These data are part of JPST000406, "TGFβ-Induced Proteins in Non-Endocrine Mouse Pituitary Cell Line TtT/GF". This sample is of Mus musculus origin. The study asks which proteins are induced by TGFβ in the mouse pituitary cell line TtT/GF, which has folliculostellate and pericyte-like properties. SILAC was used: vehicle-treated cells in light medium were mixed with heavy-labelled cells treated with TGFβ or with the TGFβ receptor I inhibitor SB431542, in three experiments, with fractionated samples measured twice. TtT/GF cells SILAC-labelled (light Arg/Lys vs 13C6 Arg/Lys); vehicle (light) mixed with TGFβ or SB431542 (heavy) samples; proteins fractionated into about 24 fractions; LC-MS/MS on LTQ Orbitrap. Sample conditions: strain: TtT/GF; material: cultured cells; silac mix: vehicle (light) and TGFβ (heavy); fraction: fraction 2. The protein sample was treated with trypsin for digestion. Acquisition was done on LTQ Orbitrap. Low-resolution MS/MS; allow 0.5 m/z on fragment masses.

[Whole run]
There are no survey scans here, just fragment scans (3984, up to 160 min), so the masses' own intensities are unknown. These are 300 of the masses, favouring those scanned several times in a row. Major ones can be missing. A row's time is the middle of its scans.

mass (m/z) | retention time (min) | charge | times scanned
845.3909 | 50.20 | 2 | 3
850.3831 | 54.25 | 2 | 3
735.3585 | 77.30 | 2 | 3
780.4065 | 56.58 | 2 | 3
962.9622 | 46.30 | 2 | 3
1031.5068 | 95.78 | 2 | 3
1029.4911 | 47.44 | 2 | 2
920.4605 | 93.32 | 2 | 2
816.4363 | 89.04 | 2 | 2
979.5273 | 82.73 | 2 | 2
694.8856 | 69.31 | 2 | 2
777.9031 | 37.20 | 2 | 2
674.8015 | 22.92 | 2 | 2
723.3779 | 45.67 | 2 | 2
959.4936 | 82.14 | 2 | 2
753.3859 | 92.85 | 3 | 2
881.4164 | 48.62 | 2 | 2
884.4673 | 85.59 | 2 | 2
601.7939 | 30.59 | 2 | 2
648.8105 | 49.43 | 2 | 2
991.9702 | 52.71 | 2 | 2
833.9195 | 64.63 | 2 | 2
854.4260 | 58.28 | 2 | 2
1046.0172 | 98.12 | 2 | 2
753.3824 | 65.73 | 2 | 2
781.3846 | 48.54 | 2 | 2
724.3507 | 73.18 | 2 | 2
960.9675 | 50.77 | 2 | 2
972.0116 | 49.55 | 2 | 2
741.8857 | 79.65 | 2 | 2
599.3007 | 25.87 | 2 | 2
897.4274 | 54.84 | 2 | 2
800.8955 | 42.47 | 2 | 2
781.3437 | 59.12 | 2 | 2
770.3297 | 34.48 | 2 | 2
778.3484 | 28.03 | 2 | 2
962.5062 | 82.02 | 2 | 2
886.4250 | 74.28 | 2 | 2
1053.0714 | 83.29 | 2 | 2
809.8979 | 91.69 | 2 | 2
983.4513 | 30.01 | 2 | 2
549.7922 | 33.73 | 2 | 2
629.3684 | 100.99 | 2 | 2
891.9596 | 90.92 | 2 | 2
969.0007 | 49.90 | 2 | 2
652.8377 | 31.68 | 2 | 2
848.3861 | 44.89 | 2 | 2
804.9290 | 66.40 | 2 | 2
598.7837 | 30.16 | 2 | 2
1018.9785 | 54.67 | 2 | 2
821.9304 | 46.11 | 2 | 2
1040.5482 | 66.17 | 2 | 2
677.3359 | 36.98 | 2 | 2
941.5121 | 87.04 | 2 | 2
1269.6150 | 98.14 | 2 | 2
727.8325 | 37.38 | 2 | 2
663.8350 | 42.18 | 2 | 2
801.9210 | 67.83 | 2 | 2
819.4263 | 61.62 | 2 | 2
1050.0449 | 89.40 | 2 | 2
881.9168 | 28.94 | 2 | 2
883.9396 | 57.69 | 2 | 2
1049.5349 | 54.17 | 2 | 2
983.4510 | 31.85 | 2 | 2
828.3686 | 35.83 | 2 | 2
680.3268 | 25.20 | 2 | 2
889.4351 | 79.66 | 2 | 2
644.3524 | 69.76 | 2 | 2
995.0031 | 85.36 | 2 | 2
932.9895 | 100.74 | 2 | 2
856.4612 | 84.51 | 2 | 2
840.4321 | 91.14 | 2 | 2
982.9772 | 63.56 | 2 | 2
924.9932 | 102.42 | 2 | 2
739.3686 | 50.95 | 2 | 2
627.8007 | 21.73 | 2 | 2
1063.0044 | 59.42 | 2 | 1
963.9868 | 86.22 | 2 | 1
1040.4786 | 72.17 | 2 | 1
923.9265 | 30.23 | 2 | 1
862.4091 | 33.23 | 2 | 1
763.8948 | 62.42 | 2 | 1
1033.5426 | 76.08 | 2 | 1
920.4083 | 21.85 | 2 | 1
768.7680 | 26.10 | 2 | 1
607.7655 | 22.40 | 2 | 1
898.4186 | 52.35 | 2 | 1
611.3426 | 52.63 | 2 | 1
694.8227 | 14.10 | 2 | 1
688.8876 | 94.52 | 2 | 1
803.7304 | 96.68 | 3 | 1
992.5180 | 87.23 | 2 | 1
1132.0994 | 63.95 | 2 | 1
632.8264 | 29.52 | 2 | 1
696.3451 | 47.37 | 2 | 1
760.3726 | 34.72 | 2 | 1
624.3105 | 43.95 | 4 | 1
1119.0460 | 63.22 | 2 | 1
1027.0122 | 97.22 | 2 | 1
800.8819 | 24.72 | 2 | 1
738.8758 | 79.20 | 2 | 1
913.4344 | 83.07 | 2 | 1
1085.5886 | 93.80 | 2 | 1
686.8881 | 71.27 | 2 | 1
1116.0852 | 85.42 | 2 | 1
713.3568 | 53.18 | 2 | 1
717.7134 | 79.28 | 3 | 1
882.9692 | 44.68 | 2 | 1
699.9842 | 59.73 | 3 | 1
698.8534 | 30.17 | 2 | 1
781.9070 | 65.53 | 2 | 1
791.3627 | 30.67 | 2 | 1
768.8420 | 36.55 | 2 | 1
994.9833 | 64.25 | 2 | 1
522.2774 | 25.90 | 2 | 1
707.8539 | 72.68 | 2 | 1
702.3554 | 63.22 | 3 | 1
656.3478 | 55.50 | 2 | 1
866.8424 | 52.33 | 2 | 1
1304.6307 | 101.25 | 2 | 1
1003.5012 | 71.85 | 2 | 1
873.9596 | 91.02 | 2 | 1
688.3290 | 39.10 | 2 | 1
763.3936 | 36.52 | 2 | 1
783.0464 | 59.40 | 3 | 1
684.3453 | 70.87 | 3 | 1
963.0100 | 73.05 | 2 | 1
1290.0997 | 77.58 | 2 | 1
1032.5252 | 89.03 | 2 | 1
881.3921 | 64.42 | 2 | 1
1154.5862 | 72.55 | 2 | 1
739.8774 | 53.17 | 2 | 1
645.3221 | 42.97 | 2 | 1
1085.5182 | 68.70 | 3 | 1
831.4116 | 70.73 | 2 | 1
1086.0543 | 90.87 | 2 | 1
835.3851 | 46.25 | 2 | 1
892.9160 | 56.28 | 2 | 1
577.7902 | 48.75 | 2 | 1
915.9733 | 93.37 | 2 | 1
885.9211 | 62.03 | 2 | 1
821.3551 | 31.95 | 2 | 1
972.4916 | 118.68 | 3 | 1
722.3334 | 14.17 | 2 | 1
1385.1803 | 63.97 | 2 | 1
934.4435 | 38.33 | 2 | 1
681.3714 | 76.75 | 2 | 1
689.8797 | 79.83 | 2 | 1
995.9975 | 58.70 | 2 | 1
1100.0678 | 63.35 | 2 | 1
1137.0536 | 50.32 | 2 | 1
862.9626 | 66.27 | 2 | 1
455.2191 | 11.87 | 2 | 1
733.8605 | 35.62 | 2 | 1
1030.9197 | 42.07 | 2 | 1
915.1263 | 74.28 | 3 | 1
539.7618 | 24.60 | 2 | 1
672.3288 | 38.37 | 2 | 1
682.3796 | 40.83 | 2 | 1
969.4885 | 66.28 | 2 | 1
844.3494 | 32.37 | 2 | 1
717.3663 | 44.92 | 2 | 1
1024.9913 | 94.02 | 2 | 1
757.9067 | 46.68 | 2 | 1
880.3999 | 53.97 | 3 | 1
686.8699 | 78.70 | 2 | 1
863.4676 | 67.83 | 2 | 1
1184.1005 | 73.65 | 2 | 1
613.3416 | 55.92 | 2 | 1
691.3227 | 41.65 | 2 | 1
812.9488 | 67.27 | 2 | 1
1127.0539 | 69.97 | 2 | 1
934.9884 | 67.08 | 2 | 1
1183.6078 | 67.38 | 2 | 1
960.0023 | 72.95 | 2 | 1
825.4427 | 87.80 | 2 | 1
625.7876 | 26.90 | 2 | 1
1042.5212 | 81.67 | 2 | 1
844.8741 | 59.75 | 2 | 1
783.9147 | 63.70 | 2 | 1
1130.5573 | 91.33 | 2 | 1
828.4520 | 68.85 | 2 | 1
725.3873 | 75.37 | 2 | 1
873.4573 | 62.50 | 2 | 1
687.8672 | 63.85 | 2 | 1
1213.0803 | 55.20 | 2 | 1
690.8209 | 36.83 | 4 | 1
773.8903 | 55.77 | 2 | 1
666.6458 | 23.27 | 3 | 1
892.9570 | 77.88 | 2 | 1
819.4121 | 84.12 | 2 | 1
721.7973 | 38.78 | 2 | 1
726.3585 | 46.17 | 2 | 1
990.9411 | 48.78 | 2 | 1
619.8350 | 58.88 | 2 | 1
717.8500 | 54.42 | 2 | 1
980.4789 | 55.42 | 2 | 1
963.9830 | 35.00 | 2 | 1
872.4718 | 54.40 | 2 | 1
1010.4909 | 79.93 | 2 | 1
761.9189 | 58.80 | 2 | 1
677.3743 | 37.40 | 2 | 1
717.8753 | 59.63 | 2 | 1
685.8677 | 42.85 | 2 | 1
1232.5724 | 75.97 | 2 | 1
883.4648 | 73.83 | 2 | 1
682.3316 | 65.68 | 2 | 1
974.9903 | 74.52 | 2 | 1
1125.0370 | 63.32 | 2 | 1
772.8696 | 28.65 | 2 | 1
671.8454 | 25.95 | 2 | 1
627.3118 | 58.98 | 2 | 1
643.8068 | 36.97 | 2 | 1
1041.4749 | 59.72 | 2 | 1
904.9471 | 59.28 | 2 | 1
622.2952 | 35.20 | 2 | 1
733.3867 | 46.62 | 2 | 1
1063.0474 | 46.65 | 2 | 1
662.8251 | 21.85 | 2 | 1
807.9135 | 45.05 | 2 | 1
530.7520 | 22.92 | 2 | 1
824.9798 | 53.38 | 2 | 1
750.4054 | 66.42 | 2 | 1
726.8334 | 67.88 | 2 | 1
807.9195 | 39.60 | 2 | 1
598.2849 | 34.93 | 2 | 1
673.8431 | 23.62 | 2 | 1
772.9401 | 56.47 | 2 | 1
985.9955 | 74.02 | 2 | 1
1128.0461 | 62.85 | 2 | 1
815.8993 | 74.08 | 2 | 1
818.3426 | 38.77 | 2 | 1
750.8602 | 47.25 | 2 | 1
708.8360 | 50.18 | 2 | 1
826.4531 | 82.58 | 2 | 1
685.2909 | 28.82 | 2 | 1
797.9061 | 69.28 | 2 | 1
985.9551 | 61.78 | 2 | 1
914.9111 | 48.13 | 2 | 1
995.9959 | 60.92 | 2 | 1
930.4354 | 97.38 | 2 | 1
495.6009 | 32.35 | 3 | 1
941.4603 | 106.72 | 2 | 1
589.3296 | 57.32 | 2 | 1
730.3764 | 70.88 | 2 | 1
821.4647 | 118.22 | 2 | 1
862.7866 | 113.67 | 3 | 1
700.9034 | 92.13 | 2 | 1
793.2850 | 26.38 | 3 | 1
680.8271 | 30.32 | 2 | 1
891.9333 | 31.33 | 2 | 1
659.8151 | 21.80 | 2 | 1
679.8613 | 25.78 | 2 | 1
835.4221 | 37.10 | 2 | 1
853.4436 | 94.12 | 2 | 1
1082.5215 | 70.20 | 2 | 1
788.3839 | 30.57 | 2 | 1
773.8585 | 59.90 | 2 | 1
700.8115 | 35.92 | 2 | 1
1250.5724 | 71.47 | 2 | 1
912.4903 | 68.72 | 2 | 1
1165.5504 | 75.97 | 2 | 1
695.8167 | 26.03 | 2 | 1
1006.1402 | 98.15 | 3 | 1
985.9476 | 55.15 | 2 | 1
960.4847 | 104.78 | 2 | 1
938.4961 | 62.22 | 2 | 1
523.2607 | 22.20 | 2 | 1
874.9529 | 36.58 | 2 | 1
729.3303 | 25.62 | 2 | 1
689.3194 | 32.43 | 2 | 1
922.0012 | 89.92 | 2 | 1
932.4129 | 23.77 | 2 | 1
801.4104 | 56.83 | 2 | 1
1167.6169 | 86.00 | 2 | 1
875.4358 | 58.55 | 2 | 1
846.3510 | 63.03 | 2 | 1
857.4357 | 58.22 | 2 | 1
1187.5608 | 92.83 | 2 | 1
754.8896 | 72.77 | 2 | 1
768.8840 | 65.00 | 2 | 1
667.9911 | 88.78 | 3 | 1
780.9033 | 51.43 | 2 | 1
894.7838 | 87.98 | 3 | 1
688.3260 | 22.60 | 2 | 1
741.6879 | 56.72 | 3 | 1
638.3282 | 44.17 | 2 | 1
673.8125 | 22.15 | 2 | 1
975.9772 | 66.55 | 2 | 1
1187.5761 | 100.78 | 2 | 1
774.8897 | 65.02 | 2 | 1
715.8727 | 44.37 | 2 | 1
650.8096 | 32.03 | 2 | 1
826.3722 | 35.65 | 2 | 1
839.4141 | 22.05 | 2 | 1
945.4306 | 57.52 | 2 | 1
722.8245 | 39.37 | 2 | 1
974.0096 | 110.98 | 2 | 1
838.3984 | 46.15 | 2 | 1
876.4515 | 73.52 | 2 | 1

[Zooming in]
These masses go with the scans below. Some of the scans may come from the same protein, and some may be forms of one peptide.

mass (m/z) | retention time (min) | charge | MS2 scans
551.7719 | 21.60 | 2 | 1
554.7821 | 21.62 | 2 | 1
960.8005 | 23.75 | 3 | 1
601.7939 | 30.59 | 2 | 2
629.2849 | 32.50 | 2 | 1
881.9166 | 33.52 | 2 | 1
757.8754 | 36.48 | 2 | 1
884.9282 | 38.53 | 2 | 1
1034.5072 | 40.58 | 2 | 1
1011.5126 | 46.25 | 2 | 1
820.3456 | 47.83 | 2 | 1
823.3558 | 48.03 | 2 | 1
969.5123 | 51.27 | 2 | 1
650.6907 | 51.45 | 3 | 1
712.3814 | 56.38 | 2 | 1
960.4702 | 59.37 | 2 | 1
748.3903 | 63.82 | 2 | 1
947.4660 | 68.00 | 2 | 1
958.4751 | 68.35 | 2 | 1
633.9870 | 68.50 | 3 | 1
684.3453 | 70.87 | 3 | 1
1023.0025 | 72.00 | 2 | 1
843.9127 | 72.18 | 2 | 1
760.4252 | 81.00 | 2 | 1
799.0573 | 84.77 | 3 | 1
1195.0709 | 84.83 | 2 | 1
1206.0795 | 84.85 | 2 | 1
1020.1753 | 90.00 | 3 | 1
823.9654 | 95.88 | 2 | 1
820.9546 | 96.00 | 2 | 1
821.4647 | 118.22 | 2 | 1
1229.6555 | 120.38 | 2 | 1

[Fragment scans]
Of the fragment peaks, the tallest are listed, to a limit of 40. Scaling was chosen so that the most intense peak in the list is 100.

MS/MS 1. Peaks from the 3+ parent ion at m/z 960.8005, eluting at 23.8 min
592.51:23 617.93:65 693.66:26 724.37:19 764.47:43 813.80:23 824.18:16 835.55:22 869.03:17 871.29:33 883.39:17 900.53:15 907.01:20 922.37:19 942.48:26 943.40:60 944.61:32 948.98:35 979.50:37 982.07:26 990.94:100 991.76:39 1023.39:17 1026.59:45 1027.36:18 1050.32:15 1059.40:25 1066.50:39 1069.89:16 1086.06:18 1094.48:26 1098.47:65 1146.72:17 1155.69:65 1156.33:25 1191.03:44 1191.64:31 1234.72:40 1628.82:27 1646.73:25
Interpreted peaks: 592.51 (y6), 617.93 (y14²⁺), 693.66 (y7), 724.37 (b7-H2O), 764.47 (y8), 813.80 (y17²⁺), 824.18 (b16²⁺), 835.55 (y9), 871.29 (y18²⁺), 883.39 (b9-NH3), 900.53 (b9), 907.01 (y19²⁺), 922.37 (y10), 942.48 (y20²⁺ or b19-H2O²⁺), 979.50 (y11), 982.07 (y21-H2O²⁺), 990.94 (y21²⁺), 1023.39 (b21²⁺), 1026.59 (y22²⁺), 1059.40 (b22²⁺), 1066.50 (y12), 1069.89 (y23²⁺), 1094.48 (b23²⁺), 1098.47 (y24²⁺), 1146.72 (y25-H2O²⁺), 1155.69 (y25²⁺), 1191.03 (y26²⁺), 1234.72 (y14), 1628.82 (b16-H2O), 1646.73 (b16)
Ranked matches:
1. EELQANGSAPAADK[Label:13C(6)]EEPASGSAATPAAAEK[Label:13C(6)], 99%
Protein: Myristoylated alanine-rich C-kinase substrate (Marcks, P26645)

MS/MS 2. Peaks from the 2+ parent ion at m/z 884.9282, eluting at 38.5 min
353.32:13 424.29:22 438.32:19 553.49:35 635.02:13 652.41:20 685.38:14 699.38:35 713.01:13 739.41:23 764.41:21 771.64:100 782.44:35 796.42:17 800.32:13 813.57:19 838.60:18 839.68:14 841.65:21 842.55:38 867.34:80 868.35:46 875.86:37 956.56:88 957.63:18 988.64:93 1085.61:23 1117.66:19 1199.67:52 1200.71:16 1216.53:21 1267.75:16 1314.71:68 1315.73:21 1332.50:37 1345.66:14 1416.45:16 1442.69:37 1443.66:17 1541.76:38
Interpreted peaks: 353.32 (y3), 424.29 (y4), 438.32 (b4-NH3), 553.49 (y5), 652.41 (y6), 713.01 (y13-H2O²⁺), 739.41 (y7), 771.64 (y14²⁺), 796.42 (b7-NH3), 813.57 (b7), 875.86 (prec-H2O²⁺), 956.56 (y9), 957.63 (y9+i), 1085.61 (y10), 1199.67 (y11), 1200.71 (y11+i), 1216.53 (b11), 1314.71 (y12), 1315.73 (y12+i), 1345.66 (b12), 1442.69 (y13), 1443.66 (y13+i), 1541.76 (y14)
Ranked matches:
1. VQVQDNEGC[Carbamidomethyl]SVEATVK[Label:13C(6)], 99%
Protein: Filamin-A (Flna, Q8BTM8)

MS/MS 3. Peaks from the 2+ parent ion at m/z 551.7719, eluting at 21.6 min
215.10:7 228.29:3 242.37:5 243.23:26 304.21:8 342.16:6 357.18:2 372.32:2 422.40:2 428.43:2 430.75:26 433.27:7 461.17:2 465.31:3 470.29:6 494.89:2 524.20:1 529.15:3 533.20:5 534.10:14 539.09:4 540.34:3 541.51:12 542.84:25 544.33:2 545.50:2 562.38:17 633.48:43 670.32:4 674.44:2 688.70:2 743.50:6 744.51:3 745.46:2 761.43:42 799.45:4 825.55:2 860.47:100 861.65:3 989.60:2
Interpreted peaks: 215.10 (a2), 243.23 (b2), 304.21 (y2), 342.16 (b3), 430.75 (y7²⁺), 433.27 (y3), 470.29 (b4), 541.51 (b5), 542.84 (prec-H2O²⁺), 544.33 (y4-H2O), 562.38 (y4), 633.48 (y5), 670.32 (b6), 743.50 (y6-H2O), 744.51 (y6-H2O+i), 761.43 (y6), 799.45 (b7), 860.47 (y7), 861.65 (y7+i)
Ranked matches:
1. LEVQAEEER, 99%
Protein: Pinin (Pnn, O35691)

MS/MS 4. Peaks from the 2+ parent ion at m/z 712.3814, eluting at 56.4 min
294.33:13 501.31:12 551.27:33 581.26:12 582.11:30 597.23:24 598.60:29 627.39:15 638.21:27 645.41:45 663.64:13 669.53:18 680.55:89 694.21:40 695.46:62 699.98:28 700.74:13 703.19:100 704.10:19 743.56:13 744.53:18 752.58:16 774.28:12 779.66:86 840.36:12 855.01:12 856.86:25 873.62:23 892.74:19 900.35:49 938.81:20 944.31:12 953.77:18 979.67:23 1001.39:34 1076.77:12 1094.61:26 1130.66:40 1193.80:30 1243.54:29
Interpreted peaks: 294.33 (y2), 551.27 (y4), 627.39 (b6-H2O), 645.41 (b6), 680.55 (y5), 703.19 (prec-H2O²⁺), 744.53 (b7), 779.66 (y6), 873.62 (b8), 892.74 (y7), 979.67 (y8), 1001.39 (b9), 1076.77 (y9-H2O), 1094.61 (y9), 1130.66 (b10), 1193.80 (y10), 1243.54 (b11)
Ranked matches:
1. VMVDSLVEQEIR[Label:13C(6)], 99%
Protein: Nuclear pore complex protein Nup107 (Nup107, Q8BH74)

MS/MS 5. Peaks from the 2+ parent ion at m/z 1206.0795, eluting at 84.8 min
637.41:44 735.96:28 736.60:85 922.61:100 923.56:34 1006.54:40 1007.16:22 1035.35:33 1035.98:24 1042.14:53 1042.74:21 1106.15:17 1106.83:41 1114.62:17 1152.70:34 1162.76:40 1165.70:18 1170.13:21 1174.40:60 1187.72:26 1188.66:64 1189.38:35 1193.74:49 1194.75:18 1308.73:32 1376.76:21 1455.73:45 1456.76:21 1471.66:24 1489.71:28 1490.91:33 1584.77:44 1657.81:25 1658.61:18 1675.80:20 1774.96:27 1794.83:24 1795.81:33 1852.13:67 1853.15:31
Interpreted peaks: 637.41 (y5), 736.60 (y6), 922.61 (y8), 923.56 (y8+i), 1006.54 (y18²⁺), 1042.14 (y19²⁺), 1106.83 (y10 or y20²⁺), 1193.74 (y11), 1194.75 (y11+i), 1308.73 (y12), 1376.76 (b13), 1455.73 (y13), 1456.76 (y13+i), 1471.66 (b14-H2O), 1489.71 (b14), 1490.91 (b14+i), 1584.77 (y14), 1657.81 (b16-H2O), 1675.80 (b16), 1774.96 (b17), 1794.83 (y16), 1852.13 (y17), 1853.15 (y17+i)
Ranked matches:
1. AQEAC[Carbamidomethyl]GPLEM[Oxidation]DSALSVVQNLEK[Label:13C(6)], 99%
Protein: Talin-1 (Tln1, P26039)

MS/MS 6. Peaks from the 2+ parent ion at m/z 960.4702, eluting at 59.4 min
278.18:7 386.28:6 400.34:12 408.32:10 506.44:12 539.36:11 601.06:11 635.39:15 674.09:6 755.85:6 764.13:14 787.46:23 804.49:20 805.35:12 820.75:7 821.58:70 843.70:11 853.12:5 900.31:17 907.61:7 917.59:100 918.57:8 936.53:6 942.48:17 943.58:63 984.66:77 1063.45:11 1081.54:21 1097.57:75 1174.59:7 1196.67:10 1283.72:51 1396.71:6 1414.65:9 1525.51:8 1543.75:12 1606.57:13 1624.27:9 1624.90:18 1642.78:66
Interpreted peaks: 278.18 (y2), 506.44 (y4), 635.39 (y5), 804.49 (y7-NH3), 805.35 (y7-NH3+i), 821.58 (y7), 936.53 (b9), 984.66 (y8), 1081.54 (b10-H2O), 1097.57 (y9), 1196.67 (y10), 1283.72 (y11), 1414.65 (b13), 1543.75 (b14), 1624.90 (b15-H2O), 1642.78 (b15)
Ranked matches:
1. EGSYSISVLYGEEEVPR[Label:13C(6)], 99%
Protein: Filamin-A (Flna, Q8BTM8)

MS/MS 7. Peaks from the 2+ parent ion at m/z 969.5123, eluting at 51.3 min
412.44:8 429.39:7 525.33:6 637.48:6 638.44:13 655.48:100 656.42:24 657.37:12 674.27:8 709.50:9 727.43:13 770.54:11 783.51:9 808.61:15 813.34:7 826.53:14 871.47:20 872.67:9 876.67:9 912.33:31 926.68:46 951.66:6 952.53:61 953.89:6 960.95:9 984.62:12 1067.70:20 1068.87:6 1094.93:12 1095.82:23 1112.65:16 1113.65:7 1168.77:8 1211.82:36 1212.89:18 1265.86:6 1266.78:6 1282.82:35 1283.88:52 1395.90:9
Interpreted peaks: 429.39 (y4), 525.33 (b6-H2O), 637.48 (y6-H2O), 638.44 (b7-H2O or y6-NH3), 655.48 (y6), 656.42 (b7), 657.37 (b7+i), 709.50 (b8-H2O), 727.43 (b8), 770.54 (y7), 783.51 (y15²⁺), 808.61 (b9-H2O), 826.53 (b9), 871.47 (y8), 876.67 (y17²⁺), 912.33 (y18²⁺), 984.62 (y9), 1067.70 (b11), 1068.87 (b11+i), 1112.65 (y10), 1113.65 (y10+i), 1168.77 (b12), 1211.82 (y11), 1212.89 (y11+i), 1282.82 (y12), 1283.88 (b13), 1395.90 (y13)
Ranked matches:
1. DAGEGLLAVQITDPEGKPK, 99%
Protein: Filamin-A (Flna, Q8BTM8)

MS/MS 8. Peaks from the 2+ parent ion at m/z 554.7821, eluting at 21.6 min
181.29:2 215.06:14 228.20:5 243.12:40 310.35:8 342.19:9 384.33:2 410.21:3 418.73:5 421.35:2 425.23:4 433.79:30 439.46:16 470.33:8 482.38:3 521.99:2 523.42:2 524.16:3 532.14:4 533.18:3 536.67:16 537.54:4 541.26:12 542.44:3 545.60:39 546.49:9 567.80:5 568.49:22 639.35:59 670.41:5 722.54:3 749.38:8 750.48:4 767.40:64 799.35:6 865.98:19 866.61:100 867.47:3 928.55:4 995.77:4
Against scan 3, the neutral mass is about 6.02 Da heavier. Shared peaks include scan 3's b2, b3, b4, b5, b6 and b7. Moved by the same mass: scan 3's y2 to 310.35, y3 to 439.46, y4 to 568.49, y5 to 639.35, y6 to 767.40.
Interpreted peaks: 181.29 (y1), 215.06 (a2), 243.12 (b2), 310.35 (y2), 342.19 (b3), 384.33 (y6²⁺), 421.35 (y3-H2O), 433.79 (y7²⁺), 439.46 (y3), 470.33 (b4), 523.42 (b5-H2O), 541.26 (b5), 542.44 (b5+i), 545.60 (prec-H2O²⁺), 568.49 (y4), 639.35 (y5), 670.41 (b6), 749.38 (y6-H2O), 767.40 (y6), 799.35 (b7), 866.61 (y7), 867.47 (y7+i), 928.55 (b8)
Ranked matches:
1. LEVQAEEER[Label:13C(6)], 99%
Protein: Pinin (Pnn, O35691)

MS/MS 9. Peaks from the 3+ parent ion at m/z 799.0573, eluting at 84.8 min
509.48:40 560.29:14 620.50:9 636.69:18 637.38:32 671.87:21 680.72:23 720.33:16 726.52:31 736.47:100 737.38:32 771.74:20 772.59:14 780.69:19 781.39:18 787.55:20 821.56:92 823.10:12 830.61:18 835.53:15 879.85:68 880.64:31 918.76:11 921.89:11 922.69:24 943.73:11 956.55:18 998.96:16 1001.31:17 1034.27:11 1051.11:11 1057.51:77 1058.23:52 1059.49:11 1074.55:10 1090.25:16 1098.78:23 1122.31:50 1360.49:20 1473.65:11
Relative to scan 5, this peptide measures about 15.99 Da lighter. Recurring here: that scan's y5, y6 and y8. Moved by the same mass, divided by the ion's charge: that scan's b13 to 1360.49, b14 to 1473.65, y18²⁺ to 998.96, y19²⁺ to 1034.27.
Interpreted peaks: 509.48 (y4), 560.29 (b5), 620.50 (y5-NH3), 637.38 (y5), 671.87 (b13-H2O²⁺), 680.72 (b13²⁺), 720.33 (y13²⁺), 736.47 (y6), 821.56 (b16-H2O²⁺), 830.61 (b16²⁺), 835.53 (y7), 879.85 (b17²⁺), 918.76 (y17²⁺), 922.69 (y8), 956.55 (b9), 998.96 (y18²⁺), 1001.31 (b19²⁺), 1034.27 (y19²⁺), 1057.51 (b20²⁺), 1059.49 (a10), 1098.78 (y20²⁺), 1122.31 (b21²⁺), 1360.49 (b13), 1473.65 (b14)
Ranked matches:
1. AQEAC[Carbamidomethyl]GPLEMDSALSVVQNLEK[Label:13C(6)], 99%
Protein: Talin-1 (Tln1, P26039)

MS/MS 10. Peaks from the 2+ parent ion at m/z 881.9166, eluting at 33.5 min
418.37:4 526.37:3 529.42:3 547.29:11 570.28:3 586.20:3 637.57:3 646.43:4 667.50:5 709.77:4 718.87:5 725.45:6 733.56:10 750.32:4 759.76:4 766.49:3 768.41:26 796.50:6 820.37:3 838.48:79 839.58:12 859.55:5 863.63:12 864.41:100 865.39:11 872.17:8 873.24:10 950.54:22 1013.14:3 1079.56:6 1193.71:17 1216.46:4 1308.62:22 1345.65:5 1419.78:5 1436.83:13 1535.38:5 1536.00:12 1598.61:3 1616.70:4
Against scan 2, the neutral mass is about 6.02 Da lighter. The peaks in common include that scan's b11 and b12. Shifted by that mass: that scan's y4 to 418.37, y5 to 547.29, y6 to 646.43, y7 to 733.56, y9 to 950.54.
Interpreted peaks: 418.37 (y4), 529.42 (y5-H2O), 547.29 (y5), 570.28 (b5), 646.43 (y6), 667.50 (b6-NH3), 718.87 (y13²⁺), 733.56 (y7), 768.41 (y14²⁺), 796.50 (b7-NH3), 873.24 (prec-H2O²⁺), 950.54 (y9), 1079.56 (y10), 1193.71 (y11), 1216.46 (b11), 1308.62 (y12), 1345.65 (b12), 1419.78 (y13-NH3), 1436.83 (y13), 1536.00 (y14), 1598.61 (b15-H2O), 1616.70 (b15)
Ranked matches:
1. VQVQDNEGC[Carbamidomethyl]SVEATVK, 99%
Protein: Filamin-A (Flna, Q8BTM8)

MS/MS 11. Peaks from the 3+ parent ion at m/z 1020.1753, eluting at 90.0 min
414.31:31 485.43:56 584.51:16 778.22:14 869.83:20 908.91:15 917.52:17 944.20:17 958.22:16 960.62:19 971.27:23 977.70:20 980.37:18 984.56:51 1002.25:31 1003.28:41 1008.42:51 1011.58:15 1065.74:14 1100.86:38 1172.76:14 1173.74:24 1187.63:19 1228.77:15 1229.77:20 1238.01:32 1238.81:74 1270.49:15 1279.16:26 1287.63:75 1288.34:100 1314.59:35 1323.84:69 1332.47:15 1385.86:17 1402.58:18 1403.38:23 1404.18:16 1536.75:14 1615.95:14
Interpreted peaks: 414.31 (y3), 485.43 (y4), 584.51 (y5), 778.22 (y14-H2O²⁺), 908.91 (y17²⁺), 944.20 (y18²⁺), 960.62 (b9), 971.27 (b19-H2O²⁺), 980.37 (b19²⁺), 1100.86 (y10), 1172.76 (b11), 1228.77 (y23²⁺), 1238.01 (b24²⁺), 1287.63 (b25²⁺), 1385.86 (b14), 1403.38 (b27²⁺)
Ranked matches:
1. TEDSGLQTQVIAAATQC[Carbamidomethyl]ALSTSQLVAC[Carbamidomethyl]TK[Label:13C(6)], 90%
Protein: Talin-1 (Tln1, P26039)

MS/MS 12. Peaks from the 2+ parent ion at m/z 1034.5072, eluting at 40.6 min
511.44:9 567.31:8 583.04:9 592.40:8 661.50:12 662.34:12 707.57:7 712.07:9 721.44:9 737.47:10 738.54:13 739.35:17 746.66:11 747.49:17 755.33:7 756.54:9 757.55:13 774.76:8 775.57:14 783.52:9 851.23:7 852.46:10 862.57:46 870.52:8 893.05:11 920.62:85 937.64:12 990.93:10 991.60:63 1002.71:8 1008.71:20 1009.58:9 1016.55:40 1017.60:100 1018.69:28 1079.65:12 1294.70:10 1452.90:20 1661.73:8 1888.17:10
Interpreted peaks: 592.40 (y5), 707.57 (y6), 756.54 (b8-H2O), 920.62 (y8-NH3), 937.64 (y8), 991.60 (y9-NH3), 1008.71 (y9), 1009.58 (y9+i), 1079.65 (y10), 1294.70 (y12), 1452.90 (y14), 1661.73 (b17)
Ranked matches:
1. AVEGC[Carbamidomethyl]VSASQAATEDGQLLR[Label:13C(6)], 90%
Protein: Talin-1 (Tln1, P26039)

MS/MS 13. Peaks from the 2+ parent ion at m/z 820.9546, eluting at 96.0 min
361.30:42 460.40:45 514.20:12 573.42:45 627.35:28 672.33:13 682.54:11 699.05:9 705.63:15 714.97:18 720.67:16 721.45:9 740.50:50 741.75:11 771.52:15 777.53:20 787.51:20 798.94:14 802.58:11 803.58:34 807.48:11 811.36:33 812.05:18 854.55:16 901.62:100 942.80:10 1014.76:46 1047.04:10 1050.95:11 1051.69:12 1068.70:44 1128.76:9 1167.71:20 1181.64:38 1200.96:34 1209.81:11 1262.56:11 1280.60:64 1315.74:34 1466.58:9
Interpreted peaks: 361.30 (y3), 460.40 (y4), 573.42 (y5), 627.35 (b5), 672.33 (y6), 714.97 (y12²⁺), 740.50 (b6), 771.52 (y13²⁺), 787.51 (y7), 812.05 (prec-H2O²⁺), 854.55 (b7), 901.62 (y8), 1014.76 (y9), 1051.69 (b9-NH3), 1068.70 (b9), 1181.64 (b10), 1200.96 (y10), 1280.60 (b11), 1315.74 (y11)
Ranked matches:
1. VLIDWINDVLVGER, 99%
Protein: Alpha-parvin (Parva, Q9EPC1)

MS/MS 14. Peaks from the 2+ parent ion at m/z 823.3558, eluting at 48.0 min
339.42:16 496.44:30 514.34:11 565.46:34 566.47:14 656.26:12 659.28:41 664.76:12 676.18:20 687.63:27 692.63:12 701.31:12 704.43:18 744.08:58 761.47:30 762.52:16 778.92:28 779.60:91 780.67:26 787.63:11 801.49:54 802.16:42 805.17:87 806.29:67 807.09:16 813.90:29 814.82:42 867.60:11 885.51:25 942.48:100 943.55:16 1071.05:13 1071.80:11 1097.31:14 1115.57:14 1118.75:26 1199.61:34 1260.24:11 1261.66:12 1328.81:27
Interpreted peaks: 496.44 (y3), 659.28 (y4), 664.76 (y10²⁺), 704.43 (b5), 761.47 (b6), 762.52 (b6+i), 814.82 (prec-H2O²⁺), 867.60 (y6-H2O), 885.51 (y6), 942.48 (y7), 943.55 (y7+i), 1071.80 (y8), 1199.61 (y9), 1328.81 (y10)
Ranked matches:
1. WMEQEGPEYWER[Label:13C(6)], 99%
Protein: H-2 class I histocompatibility antigen, D-K alpha chain (H2-D1, P14426) (or a close relative)

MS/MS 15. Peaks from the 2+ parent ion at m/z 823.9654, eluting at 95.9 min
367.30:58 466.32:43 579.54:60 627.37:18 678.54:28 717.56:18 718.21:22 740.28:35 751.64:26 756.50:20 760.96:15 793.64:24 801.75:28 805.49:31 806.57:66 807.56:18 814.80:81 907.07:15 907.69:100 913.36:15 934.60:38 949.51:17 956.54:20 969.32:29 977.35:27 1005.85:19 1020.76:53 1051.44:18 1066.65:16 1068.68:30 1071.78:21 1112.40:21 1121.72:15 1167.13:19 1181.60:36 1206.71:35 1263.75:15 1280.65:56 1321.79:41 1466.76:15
Relative to scan 13, the neutral mass is about 6.02 Da heavier. Recurring here: that scan's b5, b6, b9, b10 and b11. Moved by the same mass: scan 13's y3 to 367.30, y4 to 466.32, y5 to 579.54, y6 to 678.54, y7 to 793.64.
Interpreted peaks: 367.30 (y3), 466.32 (y4), 579.54 (y5), 627.37 (b5), 678.54 (y6), 718.21 (y12²⁺), 740.28 (b6), 793.64 (y7), 814.80 (prec-H2O²⁺), 907.69 (y8), 1020.76 (y9), 1068.68 (b9), 1181.60 (b10), 1206.71 (y10), 1263.75 (b11-NH3), 1280.65 (b11), 1321.79 (y11), 1466.76 (b13)
Ranked matches:
1. VLIDWINDVLVGER[Label:13C(6)], 99%
Protein: Alpha-parvin (Parva, Q9EPC1)

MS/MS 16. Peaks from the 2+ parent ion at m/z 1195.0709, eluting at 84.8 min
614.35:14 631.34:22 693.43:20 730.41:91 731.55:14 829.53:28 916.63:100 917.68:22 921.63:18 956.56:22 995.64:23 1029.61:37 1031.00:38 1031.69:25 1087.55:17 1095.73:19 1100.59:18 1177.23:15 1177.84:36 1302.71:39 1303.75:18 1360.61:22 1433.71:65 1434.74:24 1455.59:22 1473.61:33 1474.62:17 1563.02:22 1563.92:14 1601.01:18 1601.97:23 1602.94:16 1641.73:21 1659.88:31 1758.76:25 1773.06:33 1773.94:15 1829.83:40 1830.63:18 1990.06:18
Against scan 9, the neutral mass is about 6.02 Da lighter. Shared peaks include scan 9's b9, b13 and b14. Moved by the same mass, divided by the ion's charge: that scan's y5 to 631.34, y6 to 730.41, y7 to 829.53, y8 to 916.63, y18²⁺ to 995.64.
Interpreted peaks: 614.35 (y5-NH3), 631.34 (y5), 730.41 (y6), 731.55 (y6+i), 829.53 (y7), 916.63 (y8), 917.68 (y8+i), 956.56 (b9), 995.64 (y18²⁺), 1029.61 (y9), 1031.00 (y19²⁺), 1087.55 (b10), 1095.73 (y20²⁺), 1100.59 (y10), 1302.71 (y12), 1303.75 (y12+i), 1360.61 (b13), 1433.71 (y13), 1434.74 (y13+i), 1455.59 (b14-H2O), 1473.61 (b14), 1474.62 (b14+i), 1641.73 (b16-H2O), 1659.88 (b16), 1758.76 (b17), 1773.06 (y16), 1773.94 (y16+i), 1829.83 (y17), 1830.63 (y17+i), 1990.06 (y18)
Ranked matches:
1. AQEAC[Carbamidomethyl]GPLEMDSALSVVQNLEK, 99%
Protein: Talin-1 (Tln1, P26039)

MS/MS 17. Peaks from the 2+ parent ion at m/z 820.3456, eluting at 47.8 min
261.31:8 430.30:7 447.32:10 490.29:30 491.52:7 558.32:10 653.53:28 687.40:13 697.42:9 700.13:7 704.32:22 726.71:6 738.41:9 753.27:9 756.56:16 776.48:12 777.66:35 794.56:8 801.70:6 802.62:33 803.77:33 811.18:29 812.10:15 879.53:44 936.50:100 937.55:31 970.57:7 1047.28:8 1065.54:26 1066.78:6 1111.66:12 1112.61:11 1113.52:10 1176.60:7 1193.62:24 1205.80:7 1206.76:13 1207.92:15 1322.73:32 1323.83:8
Against scan 14, the neutral mass is about 6.02 Da lighter. Shared peaks include that scan's b5. Moved by the same mass: that scan's y3 to 490.29, y4 to 653.53, y6 to 879.53, y7 to 936.50, y8 to 1065.54.
Interpreted peaks: 430.30 (b3-NH3), 447.32 (b3), 490.29 (y3), 558.32 (b4-NH3), 653.53 (y4), 687.40 (b5-NH3), 704.32 (b5), 879.53 (y6), 936.50 (y7), 937.55 (y7+i), 970.57 (b8-NH3), 1065.54 (y8), 1176.60 (y9-NH3), 1193.62 (y9), 1322.73 (y10), 1323.83 (y10+i)
Ranked matches:
1. WMEQEGPEYWER, 99%
Protein: H-2 class I histocompatibility antigen, D-K alpha chain (H2-D1, P14426) (or a close relative)

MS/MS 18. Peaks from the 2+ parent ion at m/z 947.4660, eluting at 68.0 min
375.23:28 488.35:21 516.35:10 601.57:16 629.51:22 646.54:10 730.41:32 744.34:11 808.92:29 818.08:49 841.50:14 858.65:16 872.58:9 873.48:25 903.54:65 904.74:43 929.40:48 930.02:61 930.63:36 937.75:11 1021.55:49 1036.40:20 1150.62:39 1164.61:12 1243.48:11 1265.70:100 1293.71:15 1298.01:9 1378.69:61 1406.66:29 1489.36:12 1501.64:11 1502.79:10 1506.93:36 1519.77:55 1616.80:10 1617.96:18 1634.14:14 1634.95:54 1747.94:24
Interpreted peaks: 375.23 (y3), 488.35 (y4), 516.35 (b4), 601.57 (y5), 629.51 (b5), 730.41 (y6), 744.34 (b6), 818.08 (y13²⁺), 841.50 (y7-NH3), 858.65 (y7), 873.48 (b7), 1021.55 (y8), 1036.40 (b8), 1150.62 (y9), 1164.61 (b9), 1265.70 (y10), 1293.71 (b10), 1378.69 (y11), 1406.66 (b11), 1501.64 (b12-H2O), 1506.93 (y12), 1519.77 (b12), 1616.80 (b13-H2O or y13-H2O), 1617.96 (y13-NH3 or b13-NH3), 1634.95 (y13), 1747.94 (b14)
Ranked matches:
1. MQQQLDEYQELLDIK, 99%
Protein: Prelamin-A/C (Lmna, P48678)

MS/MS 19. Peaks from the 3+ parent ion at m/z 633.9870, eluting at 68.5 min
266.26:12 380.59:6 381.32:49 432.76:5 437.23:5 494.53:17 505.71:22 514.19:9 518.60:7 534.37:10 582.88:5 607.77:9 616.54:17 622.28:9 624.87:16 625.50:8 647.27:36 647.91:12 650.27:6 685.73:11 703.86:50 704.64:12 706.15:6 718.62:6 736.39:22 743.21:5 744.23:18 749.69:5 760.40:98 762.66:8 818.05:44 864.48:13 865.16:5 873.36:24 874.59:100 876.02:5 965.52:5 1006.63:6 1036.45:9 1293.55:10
Against scan 18, the neutral mass is about 6.02 Da heavier. Recurring here: scan 18's b6, b7, b8 and b10. Moved by the same mass: that scan's y3 to 381.32, y4 to 494.53, y6 to 736.39, y7 to 864.48.
Interpreted peaks: 266.26 (y2), 381.32 (y3), 432.76 (y7²⁺), 437.23 (b7²⁺), 494.53 (y4), 505.71 (y8-H2O²⁺ or y8-NH3²⁺), 514.19 (y8²⁺), 518.60 (b8²⁺), 582.88 (b9²⁺), 647.27 (b10²⁺), 703.86 (b11²⁺), 718.62 (y6-H2O), 736.39 (y6), 744.23 (b6), 760.40 (b12²⁺), 818.05 (b13²⁺), 864.48 (y7), 873.36 (b7), 874.59 (b14²⁺), 876.02 (y14-H2O²⁺), 1036.45 (b8), 1293.55 (b10)
Ranked matches:
1. MQQQLDEYQELLDIK[Label:13C(6)], 99%
Protein: Prelamin-A/C (Lmna, P48678)

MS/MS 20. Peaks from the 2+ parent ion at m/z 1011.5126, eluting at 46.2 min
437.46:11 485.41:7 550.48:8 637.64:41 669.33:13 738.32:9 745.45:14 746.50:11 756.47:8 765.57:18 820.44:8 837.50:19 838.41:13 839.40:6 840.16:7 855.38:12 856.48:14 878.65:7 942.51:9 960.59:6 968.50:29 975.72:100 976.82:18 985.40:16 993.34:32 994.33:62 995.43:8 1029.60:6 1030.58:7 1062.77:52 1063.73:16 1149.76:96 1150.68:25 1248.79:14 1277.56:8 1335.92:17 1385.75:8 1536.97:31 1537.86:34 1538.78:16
Interpreted peaks: 437.46 (y3), 550.48 (y4), 637.64 (y5), 669.33 (b6-H2O), 756.47 (b7-H2O), 765.57 (y6), 840.16 (y15²⁺), 855.38 (b8-H2O), 856.48 (b8-NH3), 878.65 (y7), 942.51 (b9-H2O), 960.59 (b9), 975.72 (y8), 976.82 (y8+i), 1029.60 (b10-H2O), 1030.58 (b10-NH3), 1062.77 (y9), 1063.73 (y9+i), 1149.76 (y10), 1150.68 (y10+i), 1248.79 (y11), 1335.92 (y12), 1385.75 (b13)
Ranked matches:
1. ETIDNNSVSSPLQSLQQR[Label:13C(6)], 99%
Protein: Eukaryotic translation initiation factor 3 subunit E (Eif3e, P60229)

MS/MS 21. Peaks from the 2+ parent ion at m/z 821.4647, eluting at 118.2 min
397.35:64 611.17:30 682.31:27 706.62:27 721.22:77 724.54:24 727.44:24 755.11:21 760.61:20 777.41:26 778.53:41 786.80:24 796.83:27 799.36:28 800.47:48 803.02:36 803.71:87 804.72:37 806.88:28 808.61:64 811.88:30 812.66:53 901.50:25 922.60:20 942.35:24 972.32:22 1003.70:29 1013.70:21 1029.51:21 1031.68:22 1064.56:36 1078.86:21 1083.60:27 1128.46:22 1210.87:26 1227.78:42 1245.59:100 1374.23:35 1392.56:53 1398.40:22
Interpreted peaks: 397.35 (y3), 611.17 (y5), 724.54 (y6), 755.11 (y13-H2O²⁺), 777.41 (a7), 812.66 (prec-H2O²⁺), 901.50 (b8-NH3), 1031.68 (b9), 1064.56 (y9), 1128.46 (b10-H2O), 1227.78 (y10), 1245.59 (b11), 1392.56 (b12)
Ranked matches:
1. DLSVYNLLLDVFPK[Label:13C(6)], 75%
Protein: Evolutionarily conserved signaling intermediate in Toll pathway, mitochondrial (Ecsit, Q9QZH6), if the peptide is right

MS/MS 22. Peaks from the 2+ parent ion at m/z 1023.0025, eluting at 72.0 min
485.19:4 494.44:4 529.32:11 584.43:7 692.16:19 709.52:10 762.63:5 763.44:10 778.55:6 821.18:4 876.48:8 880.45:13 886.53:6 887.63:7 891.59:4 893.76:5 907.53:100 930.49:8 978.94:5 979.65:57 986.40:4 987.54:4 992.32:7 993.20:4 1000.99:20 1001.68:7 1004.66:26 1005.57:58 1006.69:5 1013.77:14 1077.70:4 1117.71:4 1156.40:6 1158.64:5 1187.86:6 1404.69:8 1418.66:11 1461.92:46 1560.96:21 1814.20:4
Interpreted peaks: 485.19 (b5), 584.43 (b6), 778.55 (y6), 891.59 (y7), 907.53 (y17²⁺), 1013.77 (prec-H2O²⁺), 1077.70 (y9), 1404.69 (y12), 1461.92 (y13), 1560.96 (y14), 1814.20 (y17)
Ranked matches:
1. C[Carbamidomethyl]APGVVGPTEADIDFDIIR, 90%
Protein: Filamin-A (Flna, Q8BTM8)

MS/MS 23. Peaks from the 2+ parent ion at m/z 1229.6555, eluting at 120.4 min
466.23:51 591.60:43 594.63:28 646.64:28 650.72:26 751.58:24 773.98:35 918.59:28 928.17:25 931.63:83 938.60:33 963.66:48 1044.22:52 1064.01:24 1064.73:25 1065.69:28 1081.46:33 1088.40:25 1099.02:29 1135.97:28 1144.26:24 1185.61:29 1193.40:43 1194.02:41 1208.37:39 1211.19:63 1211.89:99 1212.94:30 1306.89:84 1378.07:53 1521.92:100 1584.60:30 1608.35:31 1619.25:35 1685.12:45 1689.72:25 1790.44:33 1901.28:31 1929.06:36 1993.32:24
Interpreted peaks: 466.23 (y4), 650.72 (y6), 751.58 (y7), 963.66 (y9), 1064.73 (y10), 1081.46 (b12), 1185.61 (y24-H2O²⁺ or y24-NH3²⁺), 1194.02 (y24²⁺ or y11), 1306.89 (y12), 1378.07 (y13), 1521.92 (y15), 1685.12 (y16), 1689.72 (b18-H2O)
Ranked matches:
1. AVSDASAGDYGSAIETLVTAISLIK[Label:13C(6)], 99%
Protein: Cleavage and polyadenylation specificity factor subunit 6 (Cpsf6, Q6NVF9)

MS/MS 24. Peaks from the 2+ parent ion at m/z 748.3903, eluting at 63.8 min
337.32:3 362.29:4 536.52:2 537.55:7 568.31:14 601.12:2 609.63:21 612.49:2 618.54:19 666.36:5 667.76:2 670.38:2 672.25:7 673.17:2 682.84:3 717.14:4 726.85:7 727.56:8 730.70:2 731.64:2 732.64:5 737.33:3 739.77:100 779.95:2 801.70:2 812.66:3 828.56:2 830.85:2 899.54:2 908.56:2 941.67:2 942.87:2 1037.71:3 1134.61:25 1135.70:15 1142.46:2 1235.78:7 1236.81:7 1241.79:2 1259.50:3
Interpreted peaks: 337.32 (y3), 362.29 (b3), 537.55 (y5), 609.63 (y11-H2O²⁺), 618.54 (y11²⁺), 666.36 (y6), 739.77 (prec-H2O²⁺), 812.66 (b7-H2O), 908.56 (y8), 941.67 (b8-H2O), 1037.71 (y9), 1134.61 (y10), 1135.70 (y10+i), 1235.78 (y11)
Ranked matches:
1. IFTPEELEAEVGR[Label:13C(6)], 99%
Protein: Heat shock 70 kDa protein 13 (Hspa13, Q8BM72)

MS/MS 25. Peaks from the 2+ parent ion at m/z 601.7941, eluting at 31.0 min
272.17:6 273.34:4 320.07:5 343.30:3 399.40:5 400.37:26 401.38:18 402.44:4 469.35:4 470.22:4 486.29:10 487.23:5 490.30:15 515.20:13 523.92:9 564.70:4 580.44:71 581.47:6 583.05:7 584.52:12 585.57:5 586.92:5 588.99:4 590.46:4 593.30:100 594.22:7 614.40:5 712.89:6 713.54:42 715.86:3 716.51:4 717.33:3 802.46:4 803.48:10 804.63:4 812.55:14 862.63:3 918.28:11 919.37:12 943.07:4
Interpreted peaks: 320.07 (b3), 399.40 (y3), 469.35 (y4-NH3), 486.29 (y4), 490.30 (b5), 614.40 (y5), 713.54 (y6), 812.55 (y7), 919.37 (b9)
Ranked matches:
1. FGDAVVQSDMK[Label:13C(6)], 99%
Protein: Heat shock 70 kDa protein 1A (Hspa1a, Q61696) (or a close relative)

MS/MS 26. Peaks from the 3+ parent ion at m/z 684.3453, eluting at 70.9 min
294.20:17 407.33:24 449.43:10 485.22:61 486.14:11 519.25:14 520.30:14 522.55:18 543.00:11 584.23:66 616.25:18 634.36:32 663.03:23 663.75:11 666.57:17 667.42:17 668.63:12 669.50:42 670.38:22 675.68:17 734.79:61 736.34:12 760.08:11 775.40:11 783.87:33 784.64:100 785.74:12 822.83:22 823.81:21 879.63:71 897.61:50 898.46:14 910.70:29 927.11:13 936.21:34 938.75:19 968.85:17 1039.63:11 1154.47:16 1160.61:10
Compared with scan 22, the neutral mass is about 6.02 Da heavier. Shared peaks include that scan's b6. Shifted by that mass, divided by the ion's charge: scan 22's y7 to 897.61, y17²⁺ to 910.70.
Interpreted peaks: 294.20 (y2), 407.33 (y3), 449.43 (y7²⁺), 485.22 (b5 or b10²⁺), 522.55 (y4), 584.23 (b6), 634.36 (b13²⁺), 669.50 (y5), 670.38 (y5+i), 734.79 (y13²⁺), 783.87 (y14²⁺), 822.83 (b16²⁺), 879.63 (b17²⁺), 897.61 (y7), 898.46 (y7+i), 910.70 (y17²⁺), 927.11 (b18-H2O²⁺), 936.21 (b18²⁺), 1039.63 (b11), 1154.47 (b12)
Ranked matches:
1. C[Carbamidomethyl]APGVVGPTEADIDFDIIR[Label:13C(6)], 99%
Protein: Filamin-A (Flna, Q8BTM8)

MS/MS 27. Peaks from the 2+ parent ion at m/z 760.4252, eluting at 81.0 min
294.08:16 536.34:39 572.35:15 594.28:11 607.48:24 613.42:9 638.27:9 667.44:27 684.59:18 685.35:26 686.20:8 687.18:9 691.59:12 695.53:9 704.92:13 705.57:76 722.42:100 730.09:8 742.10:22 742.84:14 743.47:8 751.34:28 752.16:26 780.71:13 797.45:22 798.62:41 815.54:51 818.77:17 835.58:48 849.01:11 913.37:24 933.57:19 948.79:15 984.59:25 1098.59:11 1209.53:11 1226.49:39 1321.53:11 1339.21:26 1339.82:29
Interpreted peaks: 294.08 (y2), 536.34 (y4), 572.35 (b5), 607.48 (y5), 667.44 (b6-H2O), 685.35 (b6), 686.20 (b6+i), 722.42 (y6), 751.34 (prec-H2O²⁺), 798.62 (b7), 835.58 (y7), 913.37 (b8), 948.79 (y8), 984.59 (b9), 1098.59 (b10), 1209.53 (b11-NH3), 1226.49 (b11), 1339.82 (b12)
Ranked matches:
1. SLEELLLDANQLR[Label:13C(6)], 99%
Protein: Protein scribble homolog (Scrib, Q80U72) (or a close relative)

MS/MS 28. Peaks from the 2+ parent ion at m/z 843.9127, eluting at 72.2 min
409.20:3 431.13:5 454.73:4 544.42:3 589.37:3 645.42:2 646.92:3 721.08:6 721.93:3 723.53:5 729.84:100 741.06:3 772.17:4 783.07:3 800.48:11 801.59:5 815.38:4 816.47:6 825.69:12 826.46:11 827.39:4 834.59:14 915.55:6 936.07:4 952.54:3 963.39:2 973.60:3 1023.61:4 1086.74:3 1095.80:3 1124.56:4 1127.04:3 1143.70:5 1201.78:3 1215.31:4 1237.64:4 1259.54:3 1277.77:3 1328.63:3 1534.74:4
Interpreted peaks: 544.42 (b5), 729.84 (y13²⁺), 834.59 (prec-H2O²⁺), 915.55 (y8), 973.60 (b9), 1086.74 (b10-H2O), 1143.70 (y10), 1328.63 (b12-H2O), 1534.74 (b14)
Ranked matches:
1. EVPFADLSNMEIGMK[Label:13C(6)], 80%
Protein: Scaffold protein ILK (Ilk, O55222), if the peptide is right

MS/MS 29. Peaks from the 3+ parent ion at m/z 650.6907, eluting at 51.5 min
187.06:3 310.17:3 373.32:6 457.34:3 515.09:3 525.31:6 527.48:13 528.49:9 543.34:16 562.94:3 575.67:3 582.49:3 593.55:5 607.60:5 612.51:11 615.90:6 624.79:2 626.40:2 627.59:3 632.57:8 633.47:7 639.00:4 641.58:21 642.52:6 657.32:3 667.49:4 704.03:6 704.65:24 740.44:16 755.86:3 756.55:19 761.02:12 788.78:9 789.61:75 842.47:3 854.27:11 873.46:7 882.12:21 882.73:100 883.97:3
Against scan 7, this peptide measures about 12.04 Da heavier. Moved by the same mass, divided by the ion's charge: scan 7's y6 to 667.49, y15²⁺ to 789.61, y17²⁺ to 882.73.
Interpreted peaks: 187.06 (b2), 373.32 (b4), 543.34 (b6), 562.94 (y10²⁺), 612.51 (y11²⁺ or y18³⁺), 667.49 (y6), 704.65 (y13²⁺), 761.02 (y14²⁺), 789.61 (y15²⁺), 854.27 (y16²⁺), 882.73 (y17²⁺)
Ranked matches:
1. DAGEGLLAVQITDPEGK[Label:13C(6)]PK[Label:13C(6)], 99%
Protein: Filamin-A (Flna, Q8BTM8)

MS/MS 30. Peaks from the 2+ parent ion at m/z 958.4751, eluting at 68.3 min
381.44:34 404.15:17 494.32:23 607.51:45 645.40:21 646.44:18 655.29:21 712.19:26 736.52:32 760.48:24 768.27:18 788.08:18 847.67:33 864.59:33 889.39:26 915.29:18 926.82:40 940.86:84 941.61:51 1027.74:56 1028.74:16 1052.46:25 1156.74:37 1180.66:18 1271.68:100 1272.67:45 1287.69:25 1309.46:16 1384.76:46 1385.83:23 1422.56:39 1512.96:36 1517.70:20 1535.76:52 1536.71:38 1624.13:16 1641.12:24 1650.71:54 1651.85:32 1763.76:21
Against scan 19, the neutral mass is about 16.00 Da heavier. Recurring here: scan 19's y3, y4, y6 and y7. Shifted by that mass: that scan's b6 to 760.48, b7 to 889.39, b8 to 1052.46, b10 to 1309.46.
Interpreted peaks: 381.44 (y3), 404.15 (b3), 494.32 (y4), 607.51 (y5), 645.40 (b5), 736.52 (y6), 760.48 (b6), 864.59 (y7), 889.39 (b7), 1027.74 (y8), 1028.74 (y8+i), 1052.46 (b8), 1156.74 (y9), 1180.66 (b9), 1271.68 (y10), 1272.67 (y10+i), 1309.46 (b10), 1384.76 (y11), 1385.83 (y11+i), 1422.56 (b11), 1512.96 (y12), 1517.70 (b12-H2O), 1535.76 (b12), 1536.71 (b12+i), 1650.71 (b13), 1651.85 (b13+i), 1763.76 (b14)
Ranked matches:
1. M[Oxidation]QQQLDEYQELLDIK[Label:13C(6)], 99%
Protein: Prelamin-A/C (Lmna, P48678)

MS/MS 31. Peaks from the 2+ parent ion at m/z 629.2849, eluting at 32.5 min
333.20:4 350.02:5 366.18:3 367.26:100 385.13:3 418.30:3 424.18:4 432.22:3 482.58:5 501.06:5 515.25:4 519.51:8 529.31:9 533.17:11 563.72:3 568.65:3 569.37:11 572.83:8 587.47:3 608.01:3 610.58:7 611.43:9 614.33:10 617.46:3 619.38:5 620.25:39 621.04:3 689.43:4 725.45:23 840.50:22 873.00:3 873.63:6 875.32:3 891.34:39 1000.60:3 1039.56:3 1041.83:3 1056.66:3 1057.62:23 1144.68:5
Interpreted peaks: 367.26 (y2), 418.30 (b4), 515.25 (b5-H2O), 529.31 (y9²⁺), 533.17 (b5), 569.37 (y4), 572.83 (y10²⁺), 614.33 (b6-H2O), 620.25 (prec-H2O²⁺), 689.43 (b7), 725.45 (y6), 840.50 (y7), 873.63 (b9-H2O), 891.34 (b9), 1000.60 (y8), 1039.56 (y9-H2O), 1057.62 (y9), 1144.68 (y10)
Ranked matches:
1. LSGC[Carbamidomethyl]DVGSDWR[Label:13C(6)], 99%
Protein: H-2 class I histocompatibility antigen, D-K alpha chain (H2-D1, P14426)

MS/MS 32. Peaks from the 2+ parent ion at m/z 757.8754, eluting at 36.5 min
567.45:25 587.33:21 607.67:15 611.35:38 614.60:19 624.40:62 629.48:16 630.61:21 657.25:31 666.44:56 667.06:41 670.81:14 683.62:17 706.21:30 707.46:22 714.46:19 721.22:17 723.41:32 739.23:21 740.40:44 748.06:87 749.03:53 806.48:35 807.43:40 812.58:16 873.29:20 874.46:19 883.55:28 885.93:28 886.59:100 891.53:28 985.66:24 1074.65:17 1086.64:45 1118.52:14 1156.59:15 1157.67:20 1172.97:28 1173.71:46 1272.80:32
Interpreted peaks: 567.45 (y5), 611.35 (b6-H2O), 624.40 (y6), 629.48 (b6), 723.41 (y7), 886.59 (y8), 891.53 (b8), 985.66 (y9), 1086.64 (y10), 1118.52 (b11), 1157.67 (y11), 1272.80 (y12)
Ranked matches:
1. NQDATVYVGGLDEK[Label:13C(6)], 99%
Protein: Splicing factor 3B subunit 4 (Sf3b4, Q8QZY9)

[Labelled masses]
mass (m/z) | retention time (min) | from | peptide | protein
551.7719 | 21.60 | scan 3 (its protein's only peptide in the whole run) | LEVQAEEER | Pnn (rests on one peptide)
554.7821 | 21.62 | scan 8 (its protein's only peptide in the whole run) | LEVQAEEER[Label:13C(6)] | Pnn (rests on one peptide)
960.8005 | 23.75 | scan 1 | EELQANGSAPAADK[Label:13C(6)]EEPASGSAATPAAAEK[Label:13C(6)] | Marcks
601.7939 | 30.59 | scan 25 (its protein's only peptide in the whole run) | FGDAVVQSDMK[Label:13C(6)] | Hspa1a (or a close relative) (rests on one peptide)
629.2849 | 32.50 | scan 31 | LSGC[Carbamidomethyl]DVGSDWR[Label:13C(6)] | H2-D1
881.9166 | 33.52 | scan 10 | VQVQDNEGC[Carbamidomethyl]SVEATVK | Flna
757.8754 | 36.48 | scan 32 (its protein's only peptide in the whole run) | NQDATVYVGGLDEK[Label:13C(6)] | Sf3b4 (rests on one peptide)
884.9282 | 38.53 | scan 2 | VQVQDNEGC[Carbamidomethyl]SVEATVK[Label:13C(6)] | Flna
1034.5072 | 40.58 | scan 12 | AVEGC[Carbamidomethyl]VSASQAATEDGQLLR[Label:13C(6)] | Tln1
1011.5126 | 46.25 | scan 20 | ETIDNNSVSSPLQSLQQR[Label:13C(6)] | Eif3e
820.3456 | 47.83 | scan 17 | WMEQEGPEYWER | H2-D1 (or a close relative)
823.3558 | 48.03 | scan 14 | WMEQEGPEYWER[Label:13C(6)] | H2-D1 (or a close relative)
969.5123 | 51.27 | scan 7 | DAGEGLLAVQITDPEGKPK | Flna
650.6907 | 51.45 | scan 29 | DAGEGLLAVQITDPEGK[Label:13C(6)]PK[Label:13C(6)] | Flna
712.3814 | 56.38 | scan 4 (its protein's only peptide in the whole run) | VMVDSLVEQEIR[Label:13C(6)] | Nup107 (rests on one peptide)
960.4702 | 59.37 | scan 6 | EGSYSISVLYGEEEVPR[Label:13C(6)] | Flna
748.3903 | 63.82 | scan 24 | IFTPEELEAEVGR[Label:13C(6)] | Hspa13
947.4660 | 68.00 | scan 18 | MQQQLDEYQELLDIK | Lmna
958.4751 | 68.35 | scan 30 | M[Oxidation]QQQLDEYQELLDIK[Label:13C(6)] | Lmna
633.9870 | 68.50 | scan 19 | MQQQLDEYQELLDIK[Label:13C(6)] | Lmna
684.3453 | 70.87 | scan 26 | C[Carbamidomethyl]APGVVGPTEADIDFDIIR[Label:13C(6)] | Flna
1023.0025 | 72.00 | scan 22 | C[Carbamidomethyl]APGVVGPTEADIDFDIIR | Flna
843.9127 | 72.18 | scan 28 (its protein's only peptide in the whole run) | EVPFADLSNMEIGMK[Label:13C(6)] (uncertain) | Ilk, if the peptide is right (rests on one peptide)
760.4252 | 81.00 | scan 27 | SLEELLLDANQLR[Label:13C(6)] | Scrib (or a close relative)
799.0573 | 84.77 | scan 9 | AQEAC[Carbamidomethyl]GPLEMDSALSVVQNLEK[Label:13C(6)] | Tln1
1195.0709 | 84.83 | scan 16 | AQEAC[Carbamidomethyl]GPLEMDSALSVVQNLEK | Tln1
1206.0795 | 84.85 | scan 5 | AQEAC[Carbamidomethyl]GPLEM[Oxidation]DSALSVVQNLEK[Label:13C(6)] | Tln1
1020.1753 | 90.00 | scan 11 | TEDSGLQTQVIAAATQC[Carbamidomethyl]ALSTSQLVAC[Carbamidomethyl]TK[Label:13C(6)] | Tln1
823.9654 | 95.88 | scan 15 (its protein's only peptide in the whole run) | VLIDWINDVLVGER[Label:13C(6)] | Parva (rests on one peptide)
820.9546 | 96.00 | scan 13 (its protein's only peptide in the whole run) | VLIDWINDVLVGER | Parva (rests on one peptide)
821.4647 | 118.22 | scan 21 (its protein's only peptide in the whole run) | DLSVYNLLLDVFPK[Label:13C(6)] (uncertain) | Ecsit, if the peptide is right (rests on one peptide)
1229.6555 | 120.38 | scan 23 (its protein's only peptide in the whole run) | AVSDASAGDYGSAIETLVTAISLIK[Label:13C(6)] | Cpsf6 (rests on one peptide)

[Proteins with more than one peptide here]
- Scans 2, 6, 7, 10, 22, 26 and 29: 4 peptides of Filamin-A (Flna, Q8BTM8). These scans cover residues 709-724, 810-828, 1516-1532 and 1574-1592 of its 2647 residues.
- Scans 5, 9, 11, 12 and 16: 3 peptides of Talin-1 (Tln1, P26039). These scans cover residues 693-721, 746-765 and 1041-1062 of its 2541 residues.
- Scans 14, 17 and 31: 2 peptides of H-2 class I histocompatibility antigen, D-K alpha chain (H2-D1, P14426). These scans cover residues 75-86 and 122-132 of its 362 residues. 1 of the peptides could also come from a close relative.